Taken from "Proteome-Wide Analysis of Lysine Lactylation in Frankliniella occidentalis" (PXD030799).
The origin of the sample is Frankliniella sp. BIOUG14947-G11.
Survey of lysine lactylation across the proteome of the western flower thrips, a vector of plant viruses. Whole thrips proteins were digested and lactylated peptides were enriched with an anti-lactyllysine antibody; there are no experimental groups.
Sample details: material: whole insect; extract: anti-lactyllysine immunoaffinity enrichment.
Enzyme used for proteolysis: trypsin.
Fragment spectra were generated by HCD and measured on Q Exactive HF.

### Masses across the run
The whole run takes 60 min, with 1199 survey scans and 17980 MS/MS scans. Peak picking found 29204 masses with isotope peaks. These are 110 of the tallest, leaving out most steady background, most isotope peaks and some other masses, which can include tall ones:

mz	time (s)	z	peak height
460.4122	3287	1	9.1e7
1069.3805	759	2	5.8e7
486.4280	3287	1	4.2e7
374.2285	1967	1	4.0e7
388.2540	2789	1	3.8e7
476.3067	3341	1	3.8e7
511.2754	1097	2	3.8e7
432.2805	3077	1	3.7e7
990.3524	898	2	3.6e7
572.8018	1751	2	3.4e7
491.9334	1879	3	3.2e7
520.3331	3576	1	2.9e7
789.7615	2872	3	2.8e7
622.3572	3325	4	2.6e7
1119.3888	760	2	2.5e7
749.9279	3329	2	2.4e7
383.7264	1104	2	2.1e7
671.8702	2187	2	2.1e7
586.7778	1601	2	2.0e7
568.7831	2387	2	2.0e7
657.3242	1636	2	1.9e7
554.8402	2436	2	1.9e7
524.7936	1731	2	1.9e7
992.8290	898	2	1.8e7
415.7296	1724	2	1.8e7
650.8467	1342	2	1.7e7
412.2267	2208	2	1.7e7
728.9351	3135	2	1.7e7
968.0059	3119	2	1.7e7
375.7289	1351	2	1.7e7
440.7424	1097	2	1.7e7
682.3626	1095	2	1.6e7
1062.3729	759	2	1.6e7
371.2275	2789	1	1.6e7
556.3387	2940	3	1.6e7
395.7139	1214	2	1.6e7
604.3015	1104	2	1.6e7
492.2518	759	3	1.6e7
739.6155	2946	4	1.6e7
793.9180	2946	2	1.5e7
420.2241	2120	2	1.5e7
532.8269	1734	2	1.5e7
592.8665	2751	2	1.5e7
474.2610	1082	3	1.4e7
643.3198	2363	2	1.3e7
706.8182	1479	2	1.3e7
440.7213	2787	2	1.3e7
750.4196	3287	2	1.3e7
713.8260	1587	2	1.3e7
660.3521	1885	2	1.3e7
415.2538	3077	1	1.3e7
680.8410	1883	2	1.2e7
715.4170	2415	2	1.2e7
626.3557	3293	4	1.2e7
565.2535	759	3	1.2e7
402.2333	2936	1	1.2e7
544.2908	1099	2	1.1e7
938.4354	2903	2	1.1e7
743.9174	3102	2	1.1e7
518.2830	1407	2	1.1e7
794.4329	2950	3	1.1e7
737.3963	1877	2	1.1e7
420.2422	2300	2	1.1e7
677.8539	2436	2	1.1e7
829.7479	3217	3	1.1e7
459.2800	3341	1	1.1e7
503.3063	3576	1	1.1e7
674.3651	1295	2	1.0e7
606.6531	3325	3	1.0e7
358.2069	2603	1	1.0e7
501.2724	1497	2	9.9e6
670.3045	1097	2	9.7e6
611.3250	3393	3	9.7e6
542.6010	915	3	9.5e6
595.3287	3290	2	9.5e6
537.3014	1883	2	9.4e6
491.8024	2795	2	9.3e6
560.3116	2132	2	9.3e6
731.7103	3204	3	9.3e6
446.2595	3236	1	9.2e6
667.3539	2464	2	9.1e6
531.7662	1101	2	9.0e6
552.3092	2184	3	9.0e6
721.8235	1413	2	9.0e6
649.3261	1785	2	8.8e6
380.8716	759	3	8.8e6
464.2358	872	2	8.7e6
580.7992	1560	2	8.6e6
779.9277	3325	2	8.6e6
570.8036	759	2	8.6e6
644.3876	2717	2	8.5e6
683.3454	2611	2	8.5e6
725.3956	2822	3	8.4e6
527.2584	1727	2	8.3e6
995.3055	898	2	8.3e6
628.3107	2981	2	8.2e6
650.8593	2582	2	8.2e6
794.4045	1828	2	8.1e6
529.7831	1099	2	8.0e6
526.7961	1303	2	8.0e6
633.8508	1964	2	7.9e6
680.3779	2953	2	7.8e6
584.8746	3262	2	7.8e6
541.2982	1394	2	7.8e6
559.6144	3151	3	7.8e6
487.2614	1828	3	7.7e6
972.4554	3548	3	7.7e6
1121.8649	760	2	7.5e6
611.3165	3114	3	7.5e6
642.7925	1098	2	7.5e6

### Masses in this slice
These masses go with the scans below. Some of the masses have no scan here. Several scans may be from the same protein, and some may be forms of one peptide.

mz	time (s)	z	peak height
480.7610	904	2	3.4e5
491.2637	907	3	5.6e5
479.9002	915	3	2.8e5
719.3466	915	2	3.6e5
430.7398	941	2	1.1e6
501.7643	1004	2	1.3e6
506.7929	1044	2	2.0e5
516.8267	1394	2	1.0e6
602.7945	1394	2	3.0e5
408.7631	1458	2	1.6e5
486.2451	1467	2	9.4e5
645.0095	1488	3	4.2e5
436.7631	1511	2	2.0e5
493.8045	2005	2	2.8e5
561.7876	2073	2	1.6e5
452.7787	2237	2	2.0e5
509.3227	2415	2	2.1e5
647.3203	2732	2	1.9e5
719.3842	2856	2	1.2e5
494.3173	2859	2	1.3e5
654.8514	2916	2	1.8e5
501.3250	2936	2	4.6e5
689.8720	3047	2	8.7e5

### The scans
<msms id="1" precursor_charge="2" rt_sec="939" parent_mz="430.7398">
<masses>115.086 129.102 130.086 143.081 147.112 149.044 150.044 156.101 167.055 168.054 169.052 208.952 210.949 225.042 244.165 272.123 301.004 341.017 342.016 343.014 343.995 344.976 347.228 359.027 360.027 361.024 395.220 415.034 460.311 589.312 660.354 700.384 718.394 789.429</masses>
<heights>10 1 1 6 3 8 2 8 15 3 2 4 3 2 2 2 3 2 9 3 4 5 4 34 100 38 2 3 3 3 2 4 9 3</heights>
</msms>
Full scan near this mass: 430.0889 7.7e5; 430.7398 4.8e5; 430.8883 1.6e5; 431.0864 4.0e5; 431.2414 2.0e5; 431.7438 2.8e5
Best match: AAEELK(+72.02)K - 0.90
Ion assignments: a2+ 115.086 | y5+ 718.394 | b2+ 143.081 | y2+ 347.228 | y5-H2O+ 700.384 | y3+ 460.311 | y1+ 147.112 | y6+ 789.429 | y6++ 395.220 | b3+ 272.123 | y1-NH3+ 130.086 | y1-H2O+ 129.102

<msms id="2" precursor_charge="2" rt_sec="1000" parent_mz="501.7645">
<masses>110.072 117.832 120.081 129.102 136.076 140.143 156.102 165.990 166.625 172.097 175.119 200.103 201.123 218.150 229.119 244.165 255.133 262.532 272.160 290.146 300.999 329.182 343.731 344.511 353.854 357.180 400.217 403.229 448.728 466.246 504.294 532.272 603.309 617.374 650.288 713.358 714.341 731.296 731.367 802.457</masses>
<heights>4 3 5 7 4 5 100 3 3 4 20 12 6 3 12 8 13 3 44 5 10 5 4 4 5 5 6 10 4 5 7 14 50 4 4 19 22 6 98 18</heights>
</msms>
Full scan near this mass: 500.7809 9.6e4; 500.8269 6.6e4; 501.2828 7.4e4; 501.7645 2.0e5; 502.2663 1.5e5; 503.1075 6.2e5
Best match: AK(+72.02)QAEIDR - 0.90
Ion assignments: y6+ 731.367 | y5+ 603.309 | b2+ 272.160 | y6-NH3+ 714.341 | y1+ 175.119 | y6-H2O+ 713.358 | y4+ 532.272 | b2-NH3+ 255.133 | int QA 200.103 | int ID 229.119 | y3+ 403.229 | a2+ 244.165 | int ID-CO 201.123 | b3+ 400.217 | int K(+72.02)Q 329.182 | y2+ 290.146 | y6-H2O++ 357.180 | y7++ 466.246

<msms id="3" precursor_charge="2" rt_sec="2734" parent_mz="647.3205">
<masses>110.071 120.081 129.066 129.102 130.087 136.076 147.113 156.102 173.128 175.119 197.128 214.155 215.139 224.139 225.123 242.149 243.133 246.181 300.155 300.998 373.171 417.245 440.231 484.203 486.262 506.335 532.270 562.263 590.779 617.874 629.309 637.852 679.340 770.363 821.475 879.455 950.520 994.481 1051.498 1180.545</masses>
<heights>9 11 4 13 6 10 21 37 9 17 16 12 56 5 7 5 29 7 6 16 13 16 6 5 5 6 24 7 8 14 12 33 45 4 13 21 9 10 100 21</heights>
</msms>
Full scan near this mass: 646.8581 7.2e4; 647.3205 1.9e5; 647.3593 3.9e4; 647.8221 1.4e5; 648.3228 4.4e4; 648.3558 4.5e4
Best match: LEGDK(+72.02)FDLER - 0.90
Ion assignments: y8+ 1051.498 | a2+ 215.139 | y5+ 679.340 | b2+ 243.133 | y4+ 532.270 | y9+ 1180.545 | y6+ 879.455 | y1+ 175.119 | y3+ 417.245 | b6-NH3++ 373.171 | imm(F) 120.081 | y7+ 994.481 | y9++ 590.779 | b2-H2O+ 225.123 | y6++ 440.231 | b3+ 300.155

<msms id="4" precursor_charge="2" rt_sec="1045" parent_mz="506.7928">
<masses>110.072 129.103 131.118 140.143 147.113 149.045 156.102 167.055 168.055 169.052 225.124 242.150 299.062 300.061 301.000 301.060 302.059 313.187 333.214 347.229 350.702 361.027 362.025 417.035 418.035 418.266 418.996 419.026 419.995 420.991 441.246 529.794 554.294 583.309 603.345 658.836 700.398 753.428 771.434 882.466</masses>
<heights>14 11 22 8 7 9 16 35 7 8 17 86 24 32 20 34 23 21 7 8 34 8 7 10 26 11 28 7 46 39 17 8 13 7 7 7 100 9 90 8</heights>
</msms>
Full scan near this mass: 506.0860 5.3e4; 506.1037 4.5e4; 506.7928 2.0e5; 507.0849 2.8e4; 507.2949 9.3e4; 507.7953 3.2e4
Best match: IQAPGQAK(+72.02)K - 0.90
Ion assignments: y6+ 700.398 | y7+ 771.434 | b2+ 242.150 | y6++ 350.702 | b3+ 313.187 | b2-NH3+ 225.124 | int PGQAK(+72.02) 554.294 | y3+ 418.266 | y1-H2O+ 129.103 | y2+ 347.229 | y8-NH3+ 882.466 | y5+ 603.345 | y1+ 147.113

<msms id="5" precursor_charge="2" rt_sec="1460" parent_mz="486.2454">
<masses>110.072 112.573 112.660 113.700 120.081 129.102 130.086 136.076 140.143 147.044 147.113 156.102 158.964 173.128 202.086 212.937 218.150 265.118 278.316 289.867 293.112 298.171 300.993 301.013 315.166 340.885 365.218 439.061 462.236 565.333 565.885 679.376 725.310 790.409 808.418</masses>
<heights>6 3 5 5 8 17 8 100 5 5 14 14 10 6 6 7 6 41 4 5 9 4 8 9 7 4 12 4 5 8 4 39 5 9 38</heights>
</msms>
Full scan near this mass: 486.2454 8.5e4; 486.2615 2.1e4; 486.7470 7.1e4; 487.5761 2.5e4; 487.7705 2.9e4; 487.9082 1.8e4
Best match: YENK(+72.02)FAK - 0.90
Ion assignments: imm(Y) 136.076 | a2+ 265.118 | y5+ 679.376 | y6+ 808.418 | y1-H2O+ 129.102 | y1+ 147.113 | y3+ 365.218 | y6-H2O+ 790.409 | b2+ 293.112 | imm(F) 120.081 | y4+ 565.333 | y1-NH3+ 130.086 | int NK(+72.02) 315.166 | y2+ 218.150 | int NK(+72.02)F 462.236

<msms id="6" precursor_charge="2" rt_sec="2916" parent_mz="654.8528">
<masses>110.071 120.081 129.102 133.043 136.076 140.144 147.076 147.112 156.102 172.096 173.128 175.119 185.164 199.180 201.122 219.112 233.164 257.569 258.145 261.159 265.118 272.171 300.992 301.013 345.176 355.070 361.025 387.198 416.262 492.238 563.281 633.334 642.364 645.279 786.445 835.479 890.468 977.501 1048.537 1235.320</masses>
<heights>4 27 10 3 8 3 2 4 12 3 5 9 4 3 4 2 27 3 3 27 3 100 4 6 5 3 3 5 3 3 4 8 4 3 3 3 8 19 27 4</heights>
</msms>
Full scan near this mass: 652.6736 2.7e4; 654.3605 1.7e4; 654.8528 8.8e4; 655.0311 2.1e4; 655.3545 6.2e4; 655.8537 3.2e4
Best match: LFASGK(+72.02)FVDPR - 0.90
Ion assignments: y2+ 272.171 | y9+ 1048.537 | a2+ 233.164 | imm(F) 120.081 | b2+ 261.159 | y8+ 977.501 | y1+ 175.119 | y5+ 633.334 | y7+ 890.468 | y3+ 387.198 | int SGK(+72.02) 345.176 | int GK(+72.02) 258.145 | int FA 219.112

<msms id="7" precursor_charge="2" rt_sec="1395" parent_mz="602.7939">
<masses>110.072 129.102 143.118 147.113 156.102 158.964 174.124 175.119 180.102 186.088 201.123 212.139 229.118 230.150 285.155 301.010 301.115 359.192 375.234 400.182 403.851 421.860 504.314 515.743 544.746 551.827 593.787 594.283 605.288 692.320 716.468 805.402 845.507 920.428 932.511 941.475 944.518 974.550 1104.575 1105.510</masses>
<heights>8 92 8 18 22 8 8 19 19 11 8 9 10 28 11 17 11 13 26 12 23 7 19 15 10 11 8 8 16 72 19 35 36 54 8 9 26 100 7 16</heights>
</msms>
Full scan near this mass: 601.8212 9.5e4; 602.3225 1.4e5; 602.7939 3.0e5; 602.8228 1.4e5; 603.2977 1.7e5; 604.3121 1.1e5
Best match: VGQDLSDDK(+72.02)R - 0.90
Ion assignments: a2+ 129.102 | y5+ 692.320 | y7+ 920.428 | y6+ 805.402 | y2+ 375.234 | y1+ 175.119 | y9+ 1105.510 | y4+ 605.288 | b4+ 400.182 | int GQ 186.088 | int GQD 301.115 | b3+ 285.155 | y9-NH3++ 544.746 | int DL 229.118 | precursor-NH3++ 594.283 | int LS 201.123 | precursor-H2O++ 593.787

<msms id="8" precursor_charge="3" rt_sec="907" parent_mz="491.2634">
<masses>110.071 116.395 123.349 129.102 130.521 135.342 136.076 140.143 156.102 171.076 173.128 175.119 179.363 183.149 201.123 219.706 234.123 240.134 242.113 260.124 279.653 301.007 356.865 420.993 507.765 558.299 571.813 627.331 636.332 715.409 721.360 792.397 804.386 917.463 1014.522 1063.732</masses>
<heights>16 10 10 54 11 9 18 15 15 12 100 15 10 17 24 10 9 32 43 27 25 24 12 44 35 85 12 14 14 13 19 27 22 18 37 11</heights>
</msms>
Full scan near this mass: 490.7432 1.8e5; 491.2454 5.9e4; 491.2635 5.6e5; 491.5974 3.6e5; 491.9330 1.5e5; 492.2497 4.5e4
Best match: not identified

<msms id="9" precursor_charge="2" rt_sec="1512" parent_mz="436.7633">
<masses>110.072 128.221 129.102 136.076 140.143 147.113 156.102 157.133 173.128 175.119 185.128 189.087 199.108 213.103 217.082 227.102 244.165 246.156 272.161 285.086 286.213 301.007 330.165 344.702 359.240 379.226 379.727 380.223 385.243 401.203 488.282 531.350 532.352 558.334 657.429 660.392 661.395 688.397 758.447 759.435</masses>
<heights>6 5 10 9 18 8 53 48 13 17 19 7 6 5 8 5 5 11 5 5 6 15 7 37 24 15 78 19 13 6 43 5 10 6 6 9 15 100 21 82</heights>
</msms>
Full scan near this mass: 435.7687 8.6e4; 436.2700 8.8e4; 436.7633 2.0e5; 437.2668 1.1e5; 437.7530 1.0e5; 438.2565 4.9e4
Best match: LAK(+72.02)ELAR - 0.90
Ion assignments: y5+ 688.397 | y6+ 759.435 | a2+ 157.133 | y4+ 488.282 | y5++ 344.702 | y3+ 359.240 | y6++ 380.223 | b2+ 185.128 | y1+ 175.119 | b3+ 385.243 | y2+ 246.156 | int K(+72.02)E 330.165 | int AK(+72.02)E 401.203 | int AK(+72.02)-CO 244.165 | int AK(+72.02) 272.161

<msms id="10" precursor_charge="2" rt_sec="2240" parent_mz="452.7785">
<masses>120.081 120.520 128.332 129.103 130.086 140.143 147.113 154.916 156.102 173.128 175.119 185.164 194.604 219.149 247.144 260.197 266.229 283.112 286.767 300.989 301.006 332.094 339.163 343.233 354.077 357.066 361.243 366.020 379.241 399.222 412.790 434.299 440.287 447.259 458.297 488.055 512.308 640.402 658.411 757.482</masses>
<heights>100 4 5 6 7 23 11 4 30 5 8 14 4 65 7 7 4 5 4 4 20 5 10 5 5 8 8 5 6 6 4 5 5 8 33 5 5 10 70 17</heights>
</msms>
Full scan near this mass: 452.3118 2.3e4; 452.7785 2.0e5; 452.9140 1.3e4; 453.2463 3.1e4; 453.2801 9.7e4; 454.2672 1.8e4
Best match: FVK(+72.02)PTLK - 0.90
Ion assignments: imm(F) 120.081 | y5+ 658.411 | a2+ 219.149 | y4+ 458.297 | y6+ 757.482 | y1+ 147.113 | y5-H2O+ 640.402 | b3+ 447.259 | y3+ 361.243 | y1-NH3+ 130.086 | b2+ 247.144 | y2+ 260.197 | y1-H2O+ 129.103 | y6++ 379.241 | int K(+72.02)PT 399.222 | y3-H2O+ 343.233 | int K(+72.02)PTL 512.308 | y4-H2O+ 440.287

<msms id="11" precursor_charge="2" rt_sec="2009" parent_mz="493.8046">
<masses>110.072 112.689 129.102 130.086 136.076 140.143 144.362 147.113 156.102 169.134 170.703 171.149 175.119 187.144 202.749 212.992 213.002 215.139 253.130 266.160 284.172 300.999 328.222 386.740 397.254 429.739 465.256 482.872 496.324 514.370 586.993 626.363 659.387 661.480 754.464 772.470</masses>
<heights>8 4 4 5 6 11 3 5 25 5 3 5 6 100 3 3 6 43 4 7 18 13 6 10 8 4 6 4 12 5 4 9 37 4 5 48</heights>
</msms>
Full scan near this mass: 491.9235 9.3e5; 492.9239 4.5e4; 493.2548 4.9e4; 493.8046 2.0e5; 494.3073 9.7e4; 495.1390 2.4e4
Best match: TLIYVLHK - 0.99
Ion assignments: a2+ 187.144 | y6+ 772.470 | b2+ 215.139 | y5+ 659.387 | y2+ 284.172 | y4+ 496.324 | y6++ 386.740 | y3+ 397.254 | imm(H) 110.072 | y2-H2O+ 266.160 | imm(Y) 136.076 | b3+ 328.222 | y1+ 147.113 | y1-NH3+ 130.086 | y1-H2O+ 129.102

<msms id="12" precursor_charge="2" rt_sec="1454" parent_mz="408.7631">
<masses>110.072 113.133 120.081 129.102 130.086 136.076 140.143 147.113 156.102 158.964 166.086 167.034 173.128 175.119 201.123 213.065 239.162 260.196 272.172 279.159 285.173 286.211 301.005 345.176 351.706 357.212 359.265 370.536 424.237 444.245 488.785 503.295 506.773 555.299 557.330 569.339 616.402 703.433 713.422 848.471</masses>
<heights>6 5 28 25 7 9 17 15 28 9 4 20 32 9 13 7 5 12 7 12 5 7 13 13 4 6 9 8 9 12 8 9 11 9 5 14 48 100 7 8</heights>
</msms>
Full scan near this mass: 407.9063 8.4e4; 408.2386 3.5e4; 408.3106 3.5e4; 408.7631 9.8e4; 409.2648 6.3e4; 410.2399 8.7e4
Best match: LSGK(+72.02)VLK - 0.80
Ion assignments: y6+ 703.433 | y5+ 616.402 | a2+ 173.128 | y1-H2O+ 129.102 | y1+ 147.113 | b2+ 201.123 | int SGK(+72.02) 345.176 | y2+ 260.196 | int SGK(+72.02)V 444.245 | y3+ 359.265 | y1-NH3+ 130.086 | int GK(+72.02)V 357.212 | b5+ 557.330

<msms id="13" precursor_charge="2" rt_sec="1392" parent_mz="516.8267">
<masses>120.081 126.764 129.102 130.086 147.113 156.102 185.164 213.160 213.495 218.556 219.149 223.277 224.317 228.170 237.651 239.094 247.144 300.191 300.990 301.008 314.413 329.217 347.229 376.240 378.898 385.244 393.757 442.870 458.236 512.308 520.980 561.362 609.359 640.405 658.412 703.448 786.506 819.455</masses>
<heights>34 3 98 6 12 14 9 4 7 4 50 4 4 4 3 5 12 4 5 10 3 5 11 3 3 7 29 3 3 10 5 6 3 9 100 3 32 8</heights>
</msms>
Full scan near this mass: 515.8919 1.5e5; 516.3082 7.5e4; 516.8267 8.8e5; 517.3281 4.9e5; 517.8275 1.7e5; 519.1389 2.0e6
Compared with scan 10, the neutral mass is about 128.10 Da heavier. Shared peaks include scan 10's b2+ and y1+. Shifted by that mass: that scan's y5+ to 786.506 (y6+ here).
Best match: FVKPTLK(+72.02)K - 0.90
Ion assignments: y5+ 658.412 | y1-H2O+ 129.102 | a2+ 219.149 | imm(F) 120.081 | y6+ 786.506 | y6++ 393.757 | b2+ 247.144 | y1+ 147.113 | y2+ 347.229 | int PTLK(+72.02) 512.308 | y5-H2O+ 640.405 | y6-NH3++ 385.244 | y1-NH3+ 130.086 | y4+ 561.362 | y2-H2O+ 329.217 | int VK 228.170

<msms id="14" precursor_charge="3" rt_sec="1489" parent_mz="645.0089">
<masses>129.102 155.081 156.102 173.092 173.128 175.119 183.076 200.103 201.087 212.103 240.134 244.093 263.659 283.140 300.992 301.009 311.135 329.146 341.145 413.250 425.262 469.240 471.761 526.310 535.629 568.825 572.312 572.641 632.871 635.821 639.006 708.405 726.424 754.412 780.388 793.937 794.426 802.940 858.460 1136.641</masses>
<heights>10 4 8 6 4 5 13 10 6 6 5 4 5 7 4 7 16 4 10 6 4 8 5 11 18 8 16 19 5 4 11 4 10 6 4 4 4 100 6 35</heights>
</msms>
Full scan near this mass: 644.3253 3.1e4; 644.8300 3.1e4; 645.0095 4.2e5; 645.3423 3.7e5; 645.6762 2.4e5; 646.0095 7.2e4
Best match: EAQPNEKPDVVK(+72.02)THLR - 0.90
Ion assignments: y13++ 802.940 | y9+ 1136.641 | y13+++ 535.629 | b3-H2O+ 311.135 | b2-H2O+ 183.076 | y4+ 526.310 | precursor-H2O+++ 639.006 | y5+ 726.424 | int PNE 341.145 | int AQ 200.103 | y9++ 568.825 | int PNEK 469.240 | y12++ 754.412 | y6++ 413.250 | int PN 212.103 | a2+ 173.092 | y14-NH3++ 858.460 | b2+ 201.087 | y1+ 175.119 | y4++ 263.659 | y10++ 632.871 | y3+ 425.262 | b3+ 329.146 | y13-NH3++ 794.426 | y13-H2O++ 793.937 | int NE 244.093

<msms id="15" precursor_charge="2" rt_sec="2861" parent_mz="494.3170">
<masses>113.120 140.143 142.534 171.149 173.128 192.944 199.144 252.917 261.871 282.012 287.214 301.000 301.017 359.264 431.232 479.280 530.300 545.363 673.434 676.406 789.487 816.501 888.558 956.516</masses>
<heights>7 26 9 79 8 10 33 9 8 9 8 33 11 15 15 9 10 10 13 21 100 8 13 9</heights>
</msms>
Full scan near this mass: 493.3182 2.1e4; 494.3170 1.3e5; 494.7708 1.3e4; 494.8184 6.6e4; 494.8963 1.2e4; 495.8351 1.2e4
Best match: VVLMK(+58.01)VLK - 0.75
Ion assignments: y6+ 789.487 | a2+ 171.149 | b2+ 199.144 | y5+ 676.406 | int LMK(+58.01) 431.232 | y3+ 359.264 | y7+ 888.558 | y4+ 545.363 | int VLMK(+58.01) 530.300

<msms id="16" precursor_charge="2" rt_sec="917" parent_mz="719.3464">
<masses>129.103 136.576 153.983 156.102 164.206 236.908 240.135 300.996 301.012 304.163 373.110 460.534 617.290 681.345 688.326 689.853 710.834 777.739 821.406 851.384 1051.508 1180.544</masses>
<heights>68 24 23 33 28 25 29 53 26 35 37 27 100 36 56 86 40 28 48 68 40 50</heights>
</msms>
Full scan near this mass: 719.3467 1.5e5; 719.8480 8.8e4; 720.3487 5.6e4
Best match: KEEK(+72.02)YAPSEER - 0.90
Ion assignments: y5+ 617.290 | y7+ 851.384 | y6+ 688.326 | y9+ 1180.544 | b6+ 821.406 | y8+ 1051.508 | precursor-NH3++ 710.834 | y2+ 304.163 | b2-H2O+ 240.135

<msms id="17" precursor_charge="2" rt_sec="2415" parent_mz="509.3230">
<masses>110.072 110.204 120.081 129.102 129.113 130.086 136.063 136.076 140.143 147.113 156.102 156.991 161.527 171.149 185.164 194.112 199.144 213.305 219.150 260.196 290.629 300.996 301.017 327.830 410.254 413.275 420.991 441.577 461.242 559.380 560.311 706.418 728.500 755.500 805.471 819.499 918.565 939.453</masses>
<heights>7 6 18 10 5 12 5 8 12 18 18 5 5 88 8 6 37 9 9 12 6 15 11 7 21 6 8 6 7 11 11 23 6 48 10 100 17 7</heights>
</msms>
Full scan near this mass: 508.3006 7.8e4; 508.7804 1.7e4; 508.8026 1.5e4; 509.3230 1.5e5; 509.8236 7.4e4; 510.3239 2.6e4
Best match: VVLM(+15.99)K(+72.02)VLK - 0.90
Ion assignments: y6+ 819.499 | a2+ 171.149 | y6-CH4SO+ 755.500 | b2+ 199.144 | y5+ 706.418 | y6++ 410.254 | y1+ 147.113 | y7+ 918.565 | y1-NH3+ 130.086 | y2+ 260.196 | y4+ 559.380 | int VLM(+15.99)K(+72.02) 560.311 | y1-H2O+ 129.102 | int LM(+15.99)K(+72.02) 461.242 | int K(+72.02)VL 413.275

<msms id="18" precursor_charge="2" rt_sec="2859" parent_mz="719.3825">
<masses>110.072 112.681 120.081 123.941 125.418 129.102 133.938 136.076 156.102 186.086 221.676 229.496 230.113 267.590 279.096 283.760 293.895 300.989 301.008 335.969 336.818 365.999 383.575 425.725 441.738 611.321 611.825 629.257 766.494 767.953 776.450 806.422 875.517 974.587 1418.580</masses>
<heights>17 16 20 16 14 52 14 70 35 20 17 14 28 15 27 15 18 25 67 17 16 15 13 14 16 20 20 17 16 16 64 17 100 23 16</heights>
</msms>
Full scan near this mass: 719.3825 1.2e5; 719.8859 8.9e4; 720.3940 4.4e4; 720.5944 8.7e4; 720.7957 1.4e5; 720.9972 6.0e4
Best match: YDANVVSK(+72.02)ALGTK - 0.35
Ion assignments: y8+ 875.517 | imm(Y) 136.076 | y7+ 776.450 | y1-H2O+ 129.102 | b2+ 279.096 | y9+ 974.587

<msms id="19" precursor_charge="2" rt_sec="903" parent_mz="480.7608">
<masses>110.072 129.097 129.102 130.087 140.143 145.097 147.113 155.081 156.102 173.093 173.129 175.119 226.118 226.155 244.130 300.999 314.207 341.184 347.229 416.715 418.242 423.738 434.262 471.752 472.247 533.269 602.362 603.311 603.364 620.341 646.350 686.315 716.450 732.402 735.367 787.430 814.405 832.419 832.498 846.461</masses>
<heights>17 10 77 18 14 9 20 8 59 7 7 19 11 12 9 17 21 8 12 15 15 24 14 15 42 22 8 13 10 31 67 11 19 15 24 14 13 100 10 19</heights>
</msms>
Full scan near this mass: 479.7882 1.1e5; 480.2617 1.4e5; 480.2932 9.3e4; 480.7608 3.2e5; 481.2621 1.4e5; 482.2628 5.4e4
Best match: KPDWSK(+72.02)K - 0.90
Ion assignments: y6+ 832.419 | y1-H2O+ 129.102 | precursor-NH3++ 472.247 | y4+ 620.341 | y5+ 735.367 | y1+ 147.113 | y1-NH3+ 130.087 | precursor-H2O++ 471.752 | y6++ 416.715 | y3+ 434.262 | y4-NH3+ 603.311 | b6+ 814.405 | b2+ 226.155 | y2+ 347.229 | int PDWSK(+72.02) 686.315 | b3+ 341.184

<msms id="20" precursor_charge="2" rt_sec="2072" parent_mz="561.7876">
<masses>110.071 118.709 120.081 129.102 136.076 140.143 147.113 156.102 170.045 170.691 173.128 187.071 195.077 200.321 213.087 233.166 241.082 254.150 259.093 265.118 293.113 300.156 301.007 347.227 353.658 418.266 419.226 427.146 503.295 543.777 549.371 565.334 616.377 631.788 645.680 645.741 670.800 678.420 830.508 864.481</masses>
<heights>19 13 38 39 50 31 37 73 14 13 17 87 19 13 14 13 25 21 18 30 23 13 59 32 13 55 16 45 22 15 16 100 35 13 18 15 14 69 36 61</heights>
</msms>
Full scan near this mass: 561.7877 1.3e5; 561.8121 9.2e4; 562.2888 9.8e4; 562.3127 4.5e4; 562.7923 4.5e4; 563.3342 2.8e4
Best match: EEGEIFAK(+72.02)K - 0.90
Ion assignments: y4+ 565.334 | y5+ 678.420 | y7+ 864.481 | y3+ 418.266 | b4-H2O+ 427.146 | y1-H2O+ 129.102 | imm(F) 120.081 | y1+ 147.113 | y2+ 347.227 | b2-H2O+ 241.082 | b2+ 259.093 | int FAK(+72.02) 419.226 | int GEI 300.156

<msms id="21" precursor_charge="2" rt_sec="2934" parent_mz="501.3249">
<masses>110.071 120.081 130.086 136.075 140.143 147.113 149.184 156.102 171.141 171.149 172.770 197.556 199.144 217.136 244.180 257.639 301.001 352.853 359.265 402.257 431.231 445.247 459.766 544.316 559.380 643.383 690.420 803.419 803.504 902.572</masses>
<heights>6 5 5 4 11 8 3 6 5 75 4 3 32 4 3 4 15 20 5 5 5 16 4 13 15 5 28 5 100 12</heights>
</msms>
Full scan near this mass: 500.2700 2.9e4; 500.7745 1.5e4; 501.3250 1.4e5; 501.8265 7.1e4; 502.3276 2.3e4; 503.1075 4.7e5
Against scan 17, this peptide measures about 16.00 Da lighter. Shared peaks include scan 17's b2+, y1+ and y4+. Shifted by that mass, divided by the ion's charge: scan 17's y5+ to 690.420, y6+ to 803.504, y6++ to 402.257, y7+ to 902.572.
Best match: VVLMK(+72.02)VLK - 0.75
Ion assignments: y6+ 803.504 | a2+ 171.149 | b2+ 199.144 | y5+ 690.420 | int LMK(+72.02) 445.247 | y4+ 559.380 | int VLMK(+72.02) 544.316 | y7+ 902.572 | y1+ 147.113 | y6++ 402.257 | y3+ 359.265 | int MK(+72.02)V 431.231 | b5+ 643.383 | y1-NH3+ 130.086

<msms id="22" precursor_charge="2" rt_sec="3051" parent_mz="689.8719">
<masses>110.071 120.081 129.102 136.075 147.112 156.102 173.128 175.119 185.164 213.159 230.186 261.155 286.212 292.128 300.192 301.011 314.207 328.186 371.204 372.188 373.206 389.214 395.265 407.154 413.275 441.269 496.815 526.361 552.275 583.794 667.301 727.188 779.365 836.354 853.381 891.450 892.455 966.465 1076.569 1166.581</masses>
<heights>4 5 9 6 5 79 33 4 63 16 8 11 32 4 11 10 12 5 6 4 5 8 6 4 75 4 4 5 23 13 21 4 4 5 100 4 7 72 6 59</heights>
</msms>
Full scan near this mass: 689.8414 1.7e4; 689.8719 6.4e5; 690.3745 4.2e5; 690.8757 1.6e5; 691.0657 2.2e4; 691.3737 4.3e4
Best match: LVK(+72.02)IWDYQNK - 0.90
Ion assignments: y6+ 853.381 | b3+ 413.275 | y7+ 966.465 | a2+ 185.164 | y8+ 1166.581 | int K(+72.02)I-CO 286.212 | y4+ 552.275 | y5+ 667.301 | b2+ 213.159 | y8++ 583.794 | int K(+72.02)I 314.207 | y2+ 261.155 | int VK(+72.02) 300.192 | y1-H2O+ 129.102 | y3+ 389.214 | b3-H2O+ 395.265 | y3-H2O+ 371.204 | imm(Y) 136.075 | y1+ 147.112 | y6-NH3+ 836.354 | b4+ 526.361 | int YQ 292.128 | y3-NH3+ 372.188 | int DYQ 407.154

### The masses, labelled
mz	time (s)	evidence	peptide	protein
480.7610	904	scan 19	KPDWSK(+72.02)K	Troponin I (A0A6J1SEU8)
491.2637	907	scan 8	not assigned	-
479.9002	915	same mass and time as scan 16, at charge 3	KEEK(+72.02)YAPSEER	Large ribosomal subunit protein eL6 (A0A6J1S7R7)
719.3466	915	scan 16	KEEK(+72.02)YAPSEER	Large ribosomal subunit protein eL6 (A0A6J1S7R7)
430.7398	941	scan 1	AAEELK(+72.02)K	Troponin I (A0A6J1SEU8)
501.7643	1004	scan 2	AK(+72.02)QAEIDR	Troponin I (A0A6J1SEU8)
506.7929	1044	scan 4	IQAPGQAK(+72.02)K	Uncharacterized protein LOC113207833 (A0A6J1SGJ3)
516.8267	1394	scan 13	FVKPTLK(+72.02)K	Troponin I (A0A6J1SEU8)
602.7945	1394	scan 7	VGQDLSDDK(+72.02)R	Mitochondrial enolase superfamily member 1 (A0A9C6XAM7)
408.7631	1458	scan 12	LSGK(+72.02)VLK (uncertain)	Troponin C, isoallergen Bla g 6.0101-like (A0A6J1SDH5), if the peptide is right
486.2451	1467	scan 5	YENK(+72.02)FAK	Troponin I (A0A6J1SEU8)
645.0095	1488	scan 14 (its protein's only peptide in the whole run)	EAQPNEKPDVVK(+72.02)THLR	40S ribosomal protein S15 (A0A6J1TDB4) (rests on one peptide)
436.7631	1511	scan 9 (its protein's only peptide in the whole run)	LAK(+72.02)ELAR	Vinculin (A0A9C6XS94) (rests on one peptide)
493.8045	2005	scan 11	TLIYVLHK	Uncharacterized protein LOC113207833 (A0A6J1SGJ3)
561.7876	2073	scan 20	EEGEIFAK(+72.02)K	Large ribosomal subunit protein eL6 (A0A6J1S7R7)
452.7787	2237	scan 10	FVK(+72.02)PTLK	Troponin I (A0A6J1SEU8)
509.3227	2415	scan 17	VVLM(+15.99)K(+72.02)VLK	Large ribosomal subunit protein eL6 (A0A6J1S7R7)
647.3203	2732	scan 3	LEGDK(+72.02)FDLER	Troponin I (A0A6J1SEU8)
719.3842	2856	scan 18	YDANVVSK(+72.02)ALGTK (only a guess)	Coatomer subunit beta' (A0A6J1SH86), if the peptide is right
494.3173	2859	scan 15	VVLMK(+58.01)VLK (uncertain)	Large ribosomal subunit protein eL6 (A0A6J1S7R7), if the peptide is right
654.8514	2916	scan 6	LFASGK(+72.02)FVDPR	Mitochondrial enolase superfamily member 1 (A0A9C6XAM7)
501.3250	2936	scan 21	VVLMK(+72.02)VLK (uncertain)	Large ribosomal subunit protein eL6 (A0A6J1S7R7), if the peptide is right
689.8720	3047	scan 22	LVK(+72.02)IWDYQNK	Coatomer subunit beta' (A0A6J1SH86)

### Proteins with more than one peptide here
- Scans 1, 2, 3, 5, 10, 13 and 19: 7 peptides of Troponin I (LOC113207274, A0A6J1SEU8, Frankliniella occidentalis). These scans cover residues 15-22, 61-67, 112-121, 144-151, 155-161 and 193-199 of its 213 residues.
- Scans 4 and 11: 2 peptides of Uncharacterized protein LOC113207833 (LOC113207833, A0A6J1SGJ3, Frankliniella occidentalis). These scans cover residues 98-106 and 136-143 of its 214 residues.
- Scans 6 and 7: 2 peptides of Mitochondrial enolase superfamily member 1 (LOC113208026, A0A9C6XAM7, Frankliniella occidentalis). These scans cover residues 217-226 and 431-441 of its 451 residues.
- Scans 16, 17 and 20: 3 peptides of Large ribosomal subunit protein eL6 (LOC113205726, A0A6J1S7R7, Frankliniella occidentalis). These scans cover residues 136-143 and 202-220 of its 265 residues. Scans 15 and 21 may belong here too.